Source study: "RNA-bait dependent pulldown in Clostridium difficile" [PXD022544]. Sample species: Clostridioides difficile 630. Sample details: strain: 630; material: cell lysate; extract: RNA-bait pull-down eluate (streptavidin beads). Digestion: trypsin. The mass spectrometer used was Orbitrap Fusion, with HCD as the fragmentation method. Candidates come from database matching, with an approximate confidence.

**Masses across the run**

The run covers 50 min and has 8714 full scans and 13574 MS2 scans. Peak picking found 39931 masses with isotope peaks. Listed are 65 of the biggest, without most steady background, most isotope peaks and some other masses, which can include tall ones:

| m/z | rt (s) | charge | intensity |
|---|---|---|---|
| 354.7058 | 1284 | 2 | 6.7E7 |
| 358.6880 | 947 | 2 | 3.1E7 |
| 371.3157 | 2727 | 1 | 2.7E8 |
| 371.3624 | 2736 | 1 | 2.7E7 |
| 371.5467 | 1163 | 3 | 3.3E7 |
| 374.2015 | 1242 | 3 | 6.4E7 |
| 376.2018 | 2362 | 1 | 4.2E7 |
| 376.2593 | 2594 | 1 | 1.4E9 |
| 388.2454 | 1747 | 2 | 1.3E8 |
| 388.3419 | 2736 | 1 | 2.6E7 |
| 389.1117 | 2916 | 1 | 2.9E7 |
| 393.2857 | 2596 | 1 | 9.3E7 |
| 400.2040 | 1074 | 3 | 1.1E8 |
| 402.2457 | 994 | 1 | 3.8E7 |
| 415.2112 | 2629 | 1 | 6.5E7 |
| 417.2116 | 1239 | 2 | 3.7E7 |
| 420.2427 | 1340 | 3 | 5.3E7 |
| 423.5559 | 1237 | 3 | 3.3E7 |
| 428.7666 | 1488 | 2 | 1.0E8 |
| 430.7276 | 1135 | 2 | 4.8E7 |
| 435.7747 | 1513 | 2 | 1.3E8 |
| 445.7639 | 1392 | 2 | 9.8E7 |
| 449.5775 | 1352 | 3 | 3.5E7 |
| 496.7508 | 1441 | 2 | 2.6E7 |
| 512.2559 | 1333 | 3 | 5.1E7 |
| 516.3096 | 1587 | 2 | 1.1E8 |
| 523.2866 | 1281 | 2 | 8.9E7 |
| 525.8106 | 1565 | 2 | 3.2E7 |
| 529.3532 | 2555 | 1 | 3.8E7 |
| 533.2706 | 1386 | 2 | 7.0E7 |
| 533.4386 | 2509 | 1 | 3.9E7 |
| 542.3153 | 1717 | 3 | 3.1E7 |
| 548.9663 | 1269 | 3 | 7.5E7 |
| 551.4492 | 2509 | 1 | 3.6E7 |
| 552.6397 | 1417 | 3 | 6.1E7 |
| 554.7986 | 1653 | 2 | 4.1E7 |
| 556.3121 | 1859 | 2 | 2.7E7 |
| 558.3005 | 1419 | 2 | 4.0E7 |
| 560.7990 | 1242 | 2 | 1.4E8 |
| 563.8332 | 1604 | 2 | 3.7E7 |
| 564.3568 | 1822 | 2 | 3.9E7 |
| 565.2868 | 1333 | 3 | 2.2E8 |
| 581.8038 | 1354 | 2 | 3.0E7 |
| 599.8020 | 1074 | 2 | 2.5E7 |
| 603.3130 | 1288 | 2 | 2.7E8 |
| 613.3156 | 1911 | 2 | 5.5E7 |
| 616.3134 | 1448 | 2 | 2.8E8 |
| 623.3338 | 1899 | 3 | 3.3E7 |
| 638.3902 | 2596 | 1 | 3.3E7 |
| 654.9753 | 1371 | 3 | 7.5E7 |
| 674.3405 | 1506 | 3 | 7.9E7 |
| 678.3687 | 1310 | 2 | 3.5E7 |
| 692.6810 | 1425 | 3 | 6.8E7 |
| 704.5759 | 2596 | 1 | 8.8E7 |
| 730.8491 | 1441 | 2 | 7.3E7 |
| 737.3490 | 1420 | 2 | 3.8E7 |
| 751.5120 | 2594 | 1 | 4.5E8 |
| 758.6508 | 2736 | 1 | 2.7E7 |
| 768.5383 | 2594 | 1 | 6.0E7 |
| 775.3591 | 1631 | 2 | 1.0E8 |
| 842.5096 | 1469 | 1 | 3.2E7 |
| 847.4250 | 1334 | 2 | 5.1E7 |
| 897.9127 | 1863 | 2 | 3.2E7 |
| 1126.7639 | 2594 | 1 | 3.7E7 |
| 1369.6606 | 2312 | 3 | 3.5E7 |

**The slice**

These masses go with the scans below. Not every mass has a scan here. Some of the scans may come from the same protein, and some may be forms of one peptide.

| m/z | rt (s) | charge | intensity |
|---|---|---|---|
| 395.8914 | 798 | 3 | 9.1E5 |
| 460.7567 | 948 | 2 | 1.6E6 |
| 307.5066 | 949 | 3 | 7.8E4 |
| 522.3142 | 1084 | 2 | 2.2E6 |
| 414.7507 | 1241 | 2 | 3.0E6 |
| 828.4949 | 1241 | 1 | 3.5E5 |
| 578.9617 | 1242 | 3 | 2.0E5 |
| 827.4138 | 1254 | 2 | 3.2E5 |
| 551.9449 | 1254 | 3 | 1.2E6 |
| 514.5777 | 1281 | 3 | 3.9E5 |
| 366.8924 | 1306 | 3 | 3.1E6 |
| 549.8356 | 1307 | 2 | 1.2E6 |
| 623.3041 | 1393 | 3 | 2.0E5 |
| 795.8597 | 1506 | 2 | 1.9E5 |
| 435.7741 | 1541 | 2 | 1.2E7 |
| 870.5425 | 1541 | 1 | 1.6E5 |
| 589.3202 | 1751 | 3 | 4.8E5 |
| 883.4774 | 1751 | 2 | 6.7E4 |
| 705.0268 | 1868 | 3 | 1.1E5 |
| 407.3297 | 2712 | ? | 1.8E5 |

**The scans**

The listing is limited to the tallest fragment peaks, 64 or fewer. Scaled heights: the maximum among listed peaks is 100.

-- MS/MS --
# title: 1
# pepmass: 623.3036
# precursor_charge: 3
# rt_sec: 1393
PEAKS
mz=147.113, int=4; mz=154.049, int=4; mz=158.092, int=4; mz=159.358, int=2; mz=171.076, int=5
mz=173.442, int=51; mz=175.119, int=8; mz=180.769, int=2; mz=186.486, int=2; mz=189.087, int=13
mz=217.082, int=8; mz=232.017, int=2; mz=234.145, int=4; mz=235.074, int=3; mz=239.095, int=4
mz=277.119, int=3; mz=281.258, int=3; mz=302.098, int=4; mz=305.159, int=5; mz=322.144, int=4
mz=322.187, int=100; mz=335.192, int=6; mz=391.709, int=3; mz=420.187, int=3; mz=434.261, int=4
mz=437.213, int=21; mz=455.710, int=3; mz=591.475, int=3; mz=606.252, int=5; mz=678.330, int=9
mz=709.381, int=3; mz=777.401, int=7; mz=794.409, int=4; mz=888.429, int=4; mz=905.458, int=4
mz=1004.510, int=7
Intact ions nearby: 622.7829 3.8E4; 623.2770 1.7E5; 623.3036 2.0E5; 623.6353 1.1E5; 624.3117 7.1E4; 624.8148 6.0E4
Leading candidate: SESM[Oxidation]GDKIVQVEDVTSK
Certainty: 99%
Source protein: Membrane protein (CD630_23370, Q185L0)
Matched peaks: y1 at 147.113 | y2 at 234.145 | y3 at 335.192 | y4 at 434.261 | y6 at 678.330 | y7 at 777.401 | y8 at 905.458 | y13 2+ at 709.381 | b2 at 217.082 | y8-NH3 at 888.429 | a2 at 189.087

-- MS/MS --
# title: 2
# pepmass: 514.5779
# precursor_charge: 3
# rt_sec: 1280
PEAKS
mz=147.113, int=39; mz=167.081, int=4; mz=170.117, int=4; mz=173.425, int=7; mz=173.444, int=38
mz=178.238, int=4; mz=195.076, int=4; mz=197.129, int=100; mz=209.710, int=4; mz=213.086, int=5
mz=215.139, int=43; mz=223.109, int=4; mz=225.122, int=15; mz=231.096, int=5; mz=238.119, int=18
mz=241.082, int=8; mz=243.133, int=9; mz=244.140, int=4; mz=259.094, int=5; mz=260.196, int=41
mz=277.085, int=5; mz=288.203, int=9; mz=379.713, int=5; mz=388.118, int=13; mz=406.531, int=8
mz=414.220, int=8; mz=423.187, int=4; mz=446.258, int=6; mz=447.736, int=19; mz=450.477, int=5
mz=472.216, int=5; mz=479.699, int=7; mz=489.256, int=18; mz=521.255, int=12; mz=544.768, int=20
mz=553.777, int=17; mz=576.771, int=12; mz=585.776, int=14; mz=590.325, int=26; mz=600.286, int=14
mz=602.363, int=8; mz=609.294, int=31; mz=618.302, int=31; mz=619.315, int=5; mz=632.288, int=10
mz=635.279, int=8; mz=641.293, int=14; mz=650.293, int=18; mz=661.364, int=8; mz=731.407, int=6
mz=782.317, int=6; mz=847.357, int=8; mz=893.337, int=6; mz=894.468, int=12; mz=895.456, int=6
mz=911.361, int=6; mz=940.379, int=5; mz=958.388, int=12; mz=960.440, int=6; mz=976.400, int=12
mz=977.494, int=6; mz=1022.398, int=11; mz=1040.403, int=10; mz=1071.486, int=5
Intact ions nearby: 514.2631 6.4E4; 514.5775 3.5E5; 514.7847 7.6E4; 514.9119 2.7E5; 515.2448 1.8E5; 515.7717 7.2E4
Leading candidate: ELEEM[Oxidation]YERGEIK
Certainty: 99%
Source protein: Phosphate butyryltransferase (ptb, Q18CK4)
Matched peaks: y1 at 147.113 | y2 at 260.196 | y4 at 446.258 | y5 at 602.363 | y6 at 731.407 | y7 at 894.468 | y7 2+ at 447.736 | y8 2+ at 521.255 | y9 2+ at 585.776 | y10 2+ at 650.293 | b2 at 243.133 | y8-CH4SO 2+ at 489.256 | y9-CH4SO 2+ at 553.777 | y9-H2O 2+ at 576.771 | y10-CH4SO 2+ at 618.302 | y10-H2O 2+ at 641.293 | b2-H2O at 225.122 | a2 at 215.139 | ERGE internal at 472.216

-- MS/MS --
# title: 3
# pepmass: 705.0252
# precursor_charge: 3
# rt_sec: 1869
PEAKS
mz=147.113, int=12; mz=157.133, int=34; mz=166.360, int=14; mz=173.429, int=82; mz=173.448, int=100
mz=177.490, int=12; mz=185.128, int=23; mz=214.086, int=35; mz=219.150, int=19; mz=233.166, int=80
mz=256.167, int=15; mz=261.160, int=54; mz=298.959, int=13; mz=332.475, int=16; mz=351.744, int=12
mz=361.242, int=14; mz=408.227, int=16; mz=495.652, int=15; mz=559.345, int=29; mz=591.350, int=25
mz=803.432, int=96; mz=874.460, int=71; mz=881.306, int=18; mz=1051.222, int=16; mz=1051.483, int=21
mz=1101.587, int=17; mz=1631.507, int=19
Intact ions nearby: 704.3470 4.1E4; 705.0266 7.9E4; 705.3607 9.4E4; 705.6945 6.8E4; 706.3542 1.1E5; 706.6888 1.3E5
Leading candidate: LFFVTDAAM[Oxidation]NLAPDTNTKK
Certainty: 90%
Source protein: Phosphate butyryltransferase (ptb, Q18CK4)
Matched peaks: y1 at 147.113 | y5 at 591.350 | y7 at 803.432 | y8 at 874.460 | y10 at 1101.587 | b2 at 261.160 | b3 at 408.227 | a2 at 233.166 | LA-CO internal at 157.133 | LA internal at 185.128

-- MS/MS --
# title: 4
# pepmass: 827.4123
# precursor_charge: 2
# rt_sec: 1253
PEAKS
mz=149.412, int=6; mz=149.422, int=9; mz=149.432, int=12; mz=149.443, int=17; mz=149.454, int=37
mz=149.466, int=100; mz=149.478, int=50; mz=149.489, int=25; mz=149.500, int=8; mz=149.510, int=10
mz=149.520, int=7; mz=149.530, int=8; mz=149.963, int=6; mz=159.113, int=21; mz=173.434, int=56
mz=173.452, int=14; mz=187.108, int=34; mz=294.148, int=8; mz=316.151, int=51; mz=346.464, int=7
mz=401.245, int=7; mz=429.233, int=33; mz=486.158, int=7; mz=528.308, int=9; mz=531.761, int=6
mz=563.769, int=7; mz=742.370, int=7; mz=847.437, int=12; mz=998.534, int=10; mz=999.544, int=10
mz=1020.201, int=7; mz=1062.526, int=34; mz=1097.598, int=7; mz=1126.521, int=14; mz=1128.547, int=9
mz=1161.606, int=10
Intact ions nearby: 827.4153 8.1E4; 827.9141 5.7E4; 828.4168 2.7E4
Leading candidate: SVELVSQGKADM[Oxidation]VM[Oxidation]K
Certainty: 90%
Source protein: Phosphate butyryltransferase (ptb, Q18CK4)
Matched peaks: y2 at 294.148 | y10 at 1126.521 | y10 2+ at 563.769 | b2 at 187.108 | b3 at 316.151 | b4 at 429.233 | b5 at 528.308 | b10 at 999.544 | y8-CH4SO at 847.437 | y10-CH4SO at 1062.526 | a2 at 159.113

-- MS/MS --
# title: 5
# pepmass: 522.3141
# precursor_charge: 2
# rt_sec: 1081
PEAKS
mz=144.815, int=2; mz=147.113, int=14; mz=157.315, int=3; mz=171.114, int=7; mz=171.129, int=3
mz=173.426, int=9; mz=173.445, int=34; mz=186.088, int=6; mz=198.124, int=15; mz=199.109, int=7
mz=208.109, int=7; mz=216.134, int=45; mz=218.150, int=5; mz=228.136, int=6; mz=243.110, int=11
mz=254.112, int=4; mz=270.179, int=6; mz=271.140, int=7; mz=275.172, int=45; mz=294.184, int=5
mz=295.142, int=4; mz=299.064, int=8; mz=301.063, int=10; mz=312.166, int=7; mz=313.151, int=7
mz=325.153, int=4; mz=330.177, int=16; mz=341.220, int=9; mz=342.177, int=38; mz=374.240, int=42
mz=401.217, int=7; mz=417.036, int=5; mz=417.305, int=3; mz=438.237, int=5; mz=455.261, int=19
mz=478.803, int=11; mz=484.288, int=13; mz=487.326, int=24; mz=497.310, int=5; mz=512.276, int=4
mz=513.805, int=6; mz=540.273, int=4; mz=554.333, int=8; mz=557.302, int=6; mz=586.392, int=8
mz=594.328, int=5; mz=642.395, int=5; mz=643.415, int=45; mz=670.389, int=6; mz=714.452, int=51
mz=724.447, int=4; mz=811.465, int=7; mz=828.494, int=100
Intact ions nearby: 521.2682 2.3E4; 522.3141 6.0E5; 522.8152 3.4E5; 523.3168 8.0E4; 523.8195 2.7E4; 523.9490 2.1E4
Leading candidate: SKNAGVIVGAK
Certainty: 99%
Source protein: Phosphate butyryltransferase (ptb, Q18CK4)
Matched peaks: y1 at 147.113 | y2 at 218.150 | y3 at 275.172 | y4 at 374.240 | y5 at 487.326 | y6 at 586.392 | y7 at 643.415 | y8 at 714.452 | y9 at 828.494 | y10 2+ at 478.803 | b2 at 216.134 | b3 at 330.177 | b4 at 401.217 | b6 at 557.302 | b7 at 670.389 | y9-NH3 at 811.465 | b2-H2O at 198.124 | b2-NH3 at 199.109 | b3-H2O at 312.166 | b3-NH3 at 313.151 | b6-NH3 at 540.273 | a7 at 642.395 | precursor-NH3 2+ at 513.805 | NA internal at 186.088 | AGV internal at 228.136 | NAG internal at 243.110 | GVI internal at 270.179 | AGVI internal at 341.220 | NAGV internal at 342.177

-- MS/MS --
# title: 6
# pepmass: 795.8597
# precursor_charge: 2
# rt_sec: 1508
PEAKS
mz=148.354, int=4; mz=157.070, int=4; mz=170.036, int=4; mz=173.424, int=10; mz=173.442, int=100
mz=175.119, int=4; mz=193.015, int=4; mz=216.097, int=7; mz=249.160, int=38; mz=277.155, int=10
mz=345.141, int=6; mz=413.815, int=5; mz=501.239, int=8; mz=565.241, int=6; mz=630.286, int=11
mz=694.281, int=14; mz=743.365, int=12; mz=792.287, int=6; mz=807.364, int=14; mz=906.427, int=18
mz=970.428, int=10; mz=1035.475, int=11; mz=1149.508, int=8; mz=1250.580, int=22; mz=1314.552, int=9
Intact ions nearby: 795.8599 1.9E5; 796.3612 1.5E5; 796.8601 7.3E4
Leading candidate: YITNEYIENM[Oxidation]ER
Certainty: 99%
Source protein: DUF4116 domain-containing protein (CD630_01480, Q18CN7)
Matched peaks: y1 at 175.119 | y4 at 565.241 | y5 at 694.281 | y6 at 807.364 | y7 at 970.428 | y10 at 1314.552 | b2 at 277.155 | y4-CH4SO at 501.239 | y5-CH4SO at 630.286 | y6-CH4SO at 743.365 | y7-CH4SO at 906.427 | y8-CH4SO at 1035.475 | y9-CH4SO at 1149.508 | a2 at 249.160 | TNE internal at 345.141

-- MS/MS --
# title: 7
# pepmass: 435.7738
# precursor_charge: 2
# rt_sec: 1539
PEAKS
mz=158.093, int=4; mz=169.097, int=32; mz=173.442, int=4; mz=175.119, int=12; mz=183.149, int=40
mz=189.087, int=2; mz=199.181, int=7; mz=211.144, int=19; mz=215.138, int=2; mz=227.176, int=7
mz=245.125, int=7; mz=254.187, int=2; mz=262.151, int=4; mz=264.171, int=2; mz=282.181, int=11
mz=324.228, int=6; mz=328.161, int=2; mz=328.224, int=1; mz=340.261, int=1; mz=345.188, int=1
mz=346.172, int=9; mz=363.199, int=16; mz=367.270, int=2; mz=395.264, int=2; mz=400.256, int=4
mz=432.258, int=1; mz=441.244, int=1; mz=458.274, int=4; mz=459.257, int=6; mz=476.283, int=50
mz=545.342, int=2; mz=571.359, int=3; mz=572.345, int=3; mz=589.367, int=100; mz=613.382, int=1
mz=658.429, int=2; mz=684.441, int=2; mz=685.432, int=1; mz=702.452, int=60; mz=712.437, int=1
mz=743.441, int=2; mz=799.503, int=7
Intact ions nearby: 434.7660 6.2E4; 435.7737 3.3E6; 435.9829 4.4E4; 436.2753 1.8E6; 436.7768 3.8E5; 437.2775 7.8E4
Leading candidate: APIILTSR
Certainty: 99%
Source protein: Phosphate butyryltransferase (ptb, Q18CK4)
Matched peaks: y1 at 175.119 | y2 at 262.151 | y3 at 363.199 | y4 at 476.283 | y5 at 589.367 | y6 at 702.452 | y7 at 799.503 | y7 2+ at 400.256 | b2 at 169.097 | b3 at 282.181 | b4 at 395.264 | y1-NH3 at 158.093 | y2-NH3 at 245.125 | y3-H2O at 345.188 | y3-NH3 at 346.172 | y4-H2O at 458.274 | y4-NH3 at 459.257 | y5-H2O at 571.359 | y5-NH3 at 572.345 | y6-H2O at 684.441 | b3-H2O at 264.171 | a3 at 254.187 | a4 at 367.270 | PI-CO internal at 183.149 | TS internal at 189.087 | II-CO internal at 199.181 | PI internal at 211.144 | LT internal at 215.138 | II internal at 227.176 | PII internal at 324.228 | ILT internal at 328.224 | IIL internal at 340.261

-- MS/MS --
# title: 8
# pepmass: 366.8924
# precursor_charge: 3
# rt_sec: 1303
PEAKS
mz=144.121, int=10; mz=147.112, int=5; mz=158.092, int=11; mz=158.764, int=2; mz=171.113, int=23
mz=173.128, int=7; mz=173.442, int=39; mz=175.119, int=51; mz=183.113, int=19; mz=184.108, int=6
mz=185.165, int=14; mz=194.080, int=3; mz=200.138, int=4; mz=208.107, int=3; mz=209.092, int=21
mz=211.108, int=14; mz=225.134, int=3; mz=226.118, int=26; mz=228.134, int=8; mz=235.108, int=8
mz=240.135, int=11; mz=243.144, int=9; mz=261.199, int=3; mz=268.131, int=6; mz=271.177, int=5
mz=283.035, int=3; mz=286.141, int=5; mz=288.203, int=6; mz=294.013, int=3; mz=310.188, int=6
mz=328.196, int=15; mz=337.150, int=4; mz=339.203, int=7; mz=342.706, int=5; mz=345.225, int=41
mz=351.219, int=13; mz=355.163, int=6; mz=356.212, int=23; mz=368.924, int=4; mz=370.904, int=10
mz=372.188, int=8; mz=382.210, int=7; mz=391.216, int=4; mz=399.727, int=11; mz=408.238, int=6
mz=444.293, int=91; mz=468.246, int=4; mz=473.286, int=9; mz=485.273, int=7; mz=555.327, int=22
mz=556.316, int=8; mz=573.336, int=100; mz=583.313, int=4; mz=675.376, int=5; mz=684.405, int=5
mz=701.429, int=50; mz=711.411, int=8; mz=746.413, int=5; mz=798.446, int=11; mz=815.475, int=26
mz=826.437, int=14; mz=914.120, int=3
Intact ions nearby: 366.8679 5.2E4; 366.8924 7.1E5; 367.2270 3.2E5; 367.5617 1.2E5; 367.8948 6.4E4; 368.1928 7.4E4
Leading candidate: AVLNKEVGLR
Certainty: 99%
Source protein: Phosphate butyryltransferase (ptb, Q18CK4)
Matched peaks: y1 at 175.119 | y2 at 288.203 | y3 at 345.225 | y4 at 444.293 | y5 at 573.336 | y6 at 701.429 | y6 2+ at 351.219 | y7 at 815.475 | y7 2+ at 408.238 | y8 3+ at 310.188 | b2 at 171.113 | y1-NH3 at 158.092 | y2-NH3 at 271.177 | y5-H2O at 555.327 | y6-NH3 at 684.405 | y6-NH3 2+ at 342.706 | y7-NH3 at 798.446 | y7-NH3 2+ at 399.727 | LN-CO internal at 200.138 | LN internal at 228.134 | NK internal at 243.144 | EVG-H2O internal at 268.131 | EVG internal at 286.141 | NKE internal at 372.188 | LNKE internal at 485.273

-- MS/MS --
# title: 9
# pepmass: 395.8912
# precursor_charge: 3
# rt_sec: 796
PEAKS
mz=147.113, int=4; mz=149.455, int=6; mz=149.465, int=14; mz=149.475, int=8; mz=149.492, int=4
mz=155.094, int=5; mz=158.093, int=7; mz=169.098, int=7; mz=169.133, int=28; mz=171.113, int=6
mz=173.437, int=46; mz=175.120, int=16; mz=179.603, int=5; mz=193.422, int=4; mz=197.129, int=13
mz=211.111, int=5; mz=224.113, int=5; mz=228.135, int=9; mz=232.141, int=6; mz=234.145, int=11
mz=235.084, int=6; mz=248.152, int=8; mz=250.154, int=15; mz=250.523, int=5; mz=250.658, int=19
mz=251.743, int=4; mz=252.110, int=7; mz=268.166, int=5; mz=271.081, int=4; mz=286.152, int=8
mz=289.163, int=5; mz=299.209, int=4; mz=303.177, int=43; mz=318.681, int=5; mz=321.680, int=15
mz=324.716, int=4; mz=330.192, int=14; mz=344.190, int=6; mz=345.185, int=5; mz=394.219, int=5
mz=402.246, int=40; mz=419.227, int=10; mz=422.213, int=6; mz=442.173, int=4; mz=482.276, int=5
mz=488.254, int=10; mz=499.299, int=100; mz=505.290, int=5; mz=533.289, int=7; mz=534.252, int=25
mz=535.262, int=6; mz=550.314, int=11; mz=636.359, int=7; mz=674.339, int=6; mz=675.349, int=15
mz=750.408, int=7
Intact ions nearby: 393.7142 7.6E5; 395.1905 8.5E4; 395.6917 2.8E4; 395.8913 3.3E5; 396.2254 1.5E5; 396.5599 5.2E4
Leading candidate: HKGINHPVAGR
Certainty: 99%
Source protein: Phosphate butyryltransferase (ptb, Q18CK4)
Matched peaks: y1 at 175.120 | y2 at 232.141 | y3 at 303.177 | y4 at 402.246 | y5 at 499.299 | y5 2+ at 250.154 | y6 at 636.359 | y6 2+ at 318.681 | y7 at 750.408 | b5 at 550.314 | b6 2+ at 344.190 | y1-NH3 at 158.093 | y3-NH3 at 286.152 | y5-NH3 at 482.276 | b2-H2O at 248.152 | b5-NH3 at 533.289 | PV-CO internal at 169.133 | GI internal at 171.113 | PV internal at 197.129 | NH-CO internal at 224.113 | IN internal at 228.135 | NH internal at 252.110 | PVA internal at 268.166 | KGI internal at 299.209 | GINH internal at 422.213

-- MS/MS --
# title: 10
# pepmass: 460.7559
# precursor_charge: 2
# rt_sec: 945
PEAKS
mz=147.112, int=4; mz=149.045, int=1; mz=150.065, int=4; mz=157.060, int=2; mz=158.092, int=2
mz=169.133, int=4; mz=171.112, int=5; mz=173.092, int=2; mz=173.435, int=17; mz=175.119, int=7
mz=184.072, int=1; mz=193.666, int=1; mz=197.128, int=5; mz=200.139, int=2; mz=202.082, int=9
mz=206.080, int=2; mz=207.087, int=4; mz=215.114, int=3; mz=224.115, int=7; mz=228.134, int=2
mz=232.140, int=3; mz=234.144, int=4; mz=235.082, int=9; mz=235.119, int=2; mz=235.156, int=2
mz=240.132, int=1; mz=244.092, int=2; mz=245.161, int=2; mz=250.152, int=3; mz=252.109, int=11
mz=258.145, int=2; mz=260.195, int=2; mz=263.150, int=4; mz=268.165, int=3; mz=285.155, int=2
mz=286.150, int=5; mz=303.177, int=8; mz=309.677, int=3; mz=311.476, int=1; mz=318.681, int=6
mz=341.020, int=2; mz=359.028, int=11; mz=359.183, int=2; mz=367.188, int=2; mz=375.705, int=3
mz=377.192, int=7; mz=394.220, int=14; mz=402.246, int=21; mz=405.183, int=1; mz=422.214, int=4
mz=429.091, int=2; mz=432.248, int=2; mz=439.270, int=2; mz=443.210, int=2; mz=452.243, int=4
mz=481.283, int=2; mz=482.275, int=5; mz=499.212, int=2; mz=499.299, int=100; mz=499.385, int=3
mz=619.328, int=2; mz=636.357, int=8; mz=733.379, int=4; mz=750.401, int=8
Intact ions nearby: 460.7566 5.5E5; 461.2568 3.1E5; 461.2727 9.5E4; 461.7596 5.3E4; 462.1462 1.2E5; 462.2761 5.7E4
Against scan 9, this peptide measures about 265.15 Da lighter. Recurring here: that scan's y2, y3, y4, y5, y5 2+, y6, y6 2+ and y7. Shifted by that mass: scan 9's b5 to 285.155 (b3 here).
Leading candidate: GINHPVAGR
Certainty: 99%
Source protein: Phosphate butyryltransferase (ptb, Q18CK4)
Matched peaks: y1 at 175.119 | y2 at 232.140 | y3 at 303.177 | y4 at 402.246 | y5 at 499.299 | y5 2+ at 250.152 | y6 at 636.357 | y6 2+ at 318.681 | y7 at 750.401 | y7 2+ at 375.705 | y8 2+ at 432.248 | b2 at 171.112 | b3 at 285.155 | b4 at 422.214 | y1-NH3 at 158.092 | y2-NH3 at 215.114 | y3-NH3 at 286.150 | y5-NH3 at 482.275 | y6-NH3 at 619.328 | y7-NH3 at 733.379 | y7-NH3 2+ at 367.188 | b4-NH3 at 405.183 | a4 at 394.220 | precursor-NH3 2+ at 452.243 | PV-CO internal at 169.133 | PV internal at 197.128 | IN-CO internal at 200.139 | NH-CO internal at 224.115 | IN internal at 228.134 | HP internal at 235.119 | NH internal at 252.109 | PVA internal at 268.165

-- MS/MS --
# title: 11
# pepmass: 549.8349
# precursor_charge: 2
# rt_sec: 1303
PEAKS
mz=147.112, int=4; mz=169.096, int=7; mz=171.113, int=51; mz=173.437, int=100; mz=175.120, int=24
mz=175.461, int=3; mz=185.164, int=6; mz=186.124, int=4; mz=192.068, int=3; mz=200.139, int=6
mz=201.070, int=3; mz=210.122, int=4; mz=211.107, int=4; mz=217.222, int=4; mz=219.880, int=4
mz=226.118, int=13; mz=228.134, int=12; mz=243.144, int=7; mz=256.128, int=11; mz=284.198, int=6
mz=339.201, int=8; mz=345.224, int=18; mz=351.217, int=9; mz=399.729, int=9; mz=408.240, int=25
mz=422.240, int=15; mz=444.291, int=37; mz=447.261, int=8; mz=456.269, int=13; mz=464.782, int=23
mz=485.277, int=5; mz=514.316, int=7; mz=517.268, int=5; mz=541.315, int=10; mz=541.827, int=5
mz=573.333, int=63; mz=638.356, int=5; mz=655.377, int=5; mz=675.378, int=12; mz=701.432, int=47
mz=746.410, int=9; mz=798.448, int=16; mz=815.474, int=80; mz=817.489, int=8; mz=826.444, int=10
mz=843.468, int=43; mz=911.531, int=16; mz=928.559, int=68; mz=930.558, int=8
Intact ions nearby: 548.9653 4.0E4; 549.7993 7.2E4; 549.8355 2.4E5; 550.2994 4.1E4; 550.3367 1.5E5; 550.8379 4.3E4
The same neutral mass as scan 8, in a different charge state and at about the same time. The peaks in common include scan 8's y1, y3, y4, y5, y6, y6 2+, y7 and y7 2+.
Leading candidate: AVLNKEVGLR
Certainty: 99%
Source protein: Phosphate butyryltransferase (ptb, Q18CK4)
Matched peaks: y1 at 175.120 | y3 at 345.224 | y4 at 444.291 | y5 at 573.333 | y6 at 701.432 | y6 2+ at 351.217 | y7 at 815.474 | y7 2+ at 408.240 | y8 at 928.559 | y8 2+ at 464.782 | y9 2+ at 514.316 | b2 at 171.113 | b3 at 284.198 | b6 at 655.377 | y7-NH3 at 798.448 | y7-NH3 2+ at 399.729 | y8-NH3 at 911.531 | y8-NH3 2+ at 456.269 | b6-NH3 at 638.356 | precursor-NH3 2+ at 541.315 | LN-CO internal at 200.139 | LN internal at 228.134 | NK internal at 243.144

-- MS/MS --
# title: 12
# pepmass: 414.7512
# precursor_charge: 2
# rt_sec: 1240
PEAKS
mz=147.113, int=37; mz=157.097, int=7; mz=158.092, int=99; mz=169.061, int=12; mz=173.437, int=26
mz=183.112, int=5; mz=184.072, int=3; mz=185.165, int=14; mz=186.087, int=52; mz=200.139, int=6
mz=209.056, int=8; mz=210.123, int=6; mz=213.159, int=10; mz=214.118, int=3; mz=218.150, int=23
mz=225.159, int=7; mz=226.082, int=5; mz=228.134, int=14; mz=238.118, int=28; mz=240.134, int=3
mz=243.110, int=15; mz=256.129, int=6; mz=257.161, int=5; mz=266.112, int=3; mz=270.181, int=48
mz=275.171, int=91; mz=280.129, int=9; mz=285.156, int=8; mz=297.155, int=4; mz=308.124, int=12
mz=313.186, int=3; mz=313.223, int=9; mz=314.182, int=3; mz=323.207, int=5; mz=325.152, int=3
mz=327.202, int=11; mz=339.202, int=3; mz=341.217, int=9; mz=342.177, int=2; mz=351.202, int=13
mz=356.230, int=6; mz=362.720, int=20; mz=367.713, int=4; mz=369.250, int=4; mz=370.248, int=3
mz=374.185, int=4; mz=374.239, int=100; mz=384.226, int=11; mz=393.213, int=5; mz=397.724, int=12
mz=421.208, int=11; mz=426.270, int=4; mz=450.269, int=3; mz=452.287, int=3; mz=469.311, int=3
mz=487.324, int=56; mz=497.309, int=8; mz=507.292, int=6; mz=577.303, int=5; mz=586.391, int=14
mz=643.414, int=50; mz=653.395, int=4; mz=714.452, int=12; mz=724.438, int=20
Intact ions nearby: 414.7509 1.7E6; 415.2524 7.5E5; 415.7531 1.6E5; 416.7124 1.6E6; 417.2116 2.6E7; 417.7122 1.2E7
Against scan 5, this peptide measures about 215.13 Da lighter. The peaks in common include scan 5's y1, y2, y3, y4, y5, y6, y7 and y8. Moved by the same mass: scan 5's b4 to 186.087 (b2 here), b6 to 342.177 (b4 here).
Leading candidate: NAGVIVGAK
Certainty: 99%
Source protein: Phosphate butyryltransferase (ptb, Q18CK4)
Matched peaks: y1 at 147.113 | y2 at 218.150 | y3 at 275.171 | y4 at 374.239 | y5 at 487.324 | y6 at 586.391 | y7 at 643.414 | y8 at 714.452 | b2 at 186.087 | b3 at 243.110 | b4 at 342.177 | y2-H2O at 200.139 | y3-H2O at 257.161 | y4-H2O at 356.230 | b2-NH3 at 169.061 | b3-NH3 at 226.082 | b4-NH3 at 325.152 | a2 at 158.092 | a4 at 314.182 | GV internal at 157.097 | VI-CO internal at 185.165 | VI internal at 213.159 | AGV internal at 228.134 | GVI internal at 270.181 | AGVI internal at 341.217 | GVIV internal at 369.250

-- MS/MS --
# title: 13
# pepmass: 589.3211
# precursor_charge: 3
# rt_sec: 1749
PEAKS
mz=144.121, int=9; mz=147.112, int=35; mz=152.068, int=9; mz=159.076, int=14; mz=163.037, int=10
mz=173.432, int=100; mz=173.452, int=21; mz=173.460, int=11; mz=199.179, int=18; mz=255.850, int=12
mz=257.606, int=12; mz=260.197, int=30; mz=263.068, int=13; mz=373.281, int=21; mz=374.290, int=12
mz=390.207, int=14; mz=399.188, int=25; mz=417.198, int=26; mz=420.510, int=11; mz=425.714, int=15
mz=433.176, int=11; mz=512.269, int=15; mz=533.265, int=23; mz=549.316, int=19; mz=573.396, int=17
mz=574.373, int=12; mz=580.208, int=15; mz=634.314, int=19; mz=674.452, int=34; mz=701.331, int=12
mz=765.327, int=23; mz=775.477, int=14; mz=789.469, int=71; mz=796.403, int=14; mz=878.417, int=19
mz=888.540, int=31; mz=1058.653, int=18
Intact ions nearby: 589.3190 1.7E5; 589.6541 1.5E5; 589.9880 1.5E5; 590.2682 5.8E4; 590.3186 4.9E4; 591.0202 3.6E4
Leading candidate: ADM[Oxidation]VM[Oxidation]KGLVDTSIILK
Certainty: 99%
Source protein: Phosphate butyryltransferase (ptb, Q18CK4)
Matched peaks: y1 at 147.112 | y2 at 260.197 | y3 at 373.281 | y5 at 573.396 | y6 at 674.452 | y7 at 789.469 | y8 at 888.540 | y10 at 1058.653 | b4 at 433.176 | b5 at 580.208 | b7 at 765.327 | b8 at 878.417 | b7-CH4SO at 701.331 | a2 at 159.076 | DM[Oxidation] internal at 263.068 | DTSI internal at 417.198

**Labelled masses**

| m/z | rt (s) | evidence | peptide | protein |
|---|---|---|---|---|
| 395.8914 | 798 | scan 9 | HKGINHPVAGR | ptb |
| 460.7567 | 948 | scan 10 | GINHPVAGR | ptb |
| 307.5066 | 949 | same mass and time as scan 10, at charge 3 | GINHPVAGR | ptb |
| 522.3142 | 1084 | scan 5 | SKNAGVIVGAK | ptb |
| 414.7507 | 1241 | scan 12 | NAGVIVGAK | ptb |
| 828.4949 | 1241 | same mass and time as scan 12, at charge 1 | NAGVIVGAK | ptb |
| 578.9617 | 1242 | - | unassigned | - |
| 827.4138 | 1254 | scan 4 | SVELVSQGKADM[Oxidation]VM[Oxidation]K | ptb |
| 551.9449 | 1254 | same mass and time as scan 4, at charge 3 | SVELVSQGKADM[Oxidation]VM[Oxidation]K | ptb |
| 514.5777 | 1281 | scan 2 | ELEEM[Oxidation]YERGEIK | ptb |
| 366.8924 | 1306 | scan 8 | AVLNKEVGLR | ptb |
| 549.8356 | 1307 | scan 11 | AVLNKEVGLR | ptb |
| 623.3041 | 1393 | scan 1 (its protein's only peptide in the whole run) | SESM[Oxidation]GDKIVQVEDVTSK | Membrane protein (Q185L0) (rests on one peptide) |
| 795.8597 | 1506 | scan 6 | YITNEYIENM[Oxidation]ER | DUF4116 domain-containing protein (Q18CN7) |
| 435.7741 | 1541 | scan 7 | APIILTSR | ptb |
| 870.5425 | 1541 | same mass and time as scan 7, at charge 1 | APIILTSR | ptb |
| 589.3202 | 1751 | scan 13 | ADM[Oxidation]VM[Oxidation]KGLVDTSIILK | ptb |
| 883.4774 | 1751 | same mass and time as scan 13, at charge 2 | ADM[Oxidation]VM[Oxidation]KGLVDTSIILK | ptb |
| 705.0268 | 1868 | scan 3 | LFFVTDAAM[Oxidation]NLAPDTNTKK | ptb |
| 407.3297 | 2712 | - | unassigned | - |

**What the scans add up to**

- Scans 2, 3, 4, 5, 7, 8, 9, 10, 11, 12 and 13: 10 peptides of Phosphate butyryltransferase (ptb, Q18CK4). These scans cover residues 82-116, 135-153, 194-205, 226-236 and 261-279 of its 300 residues.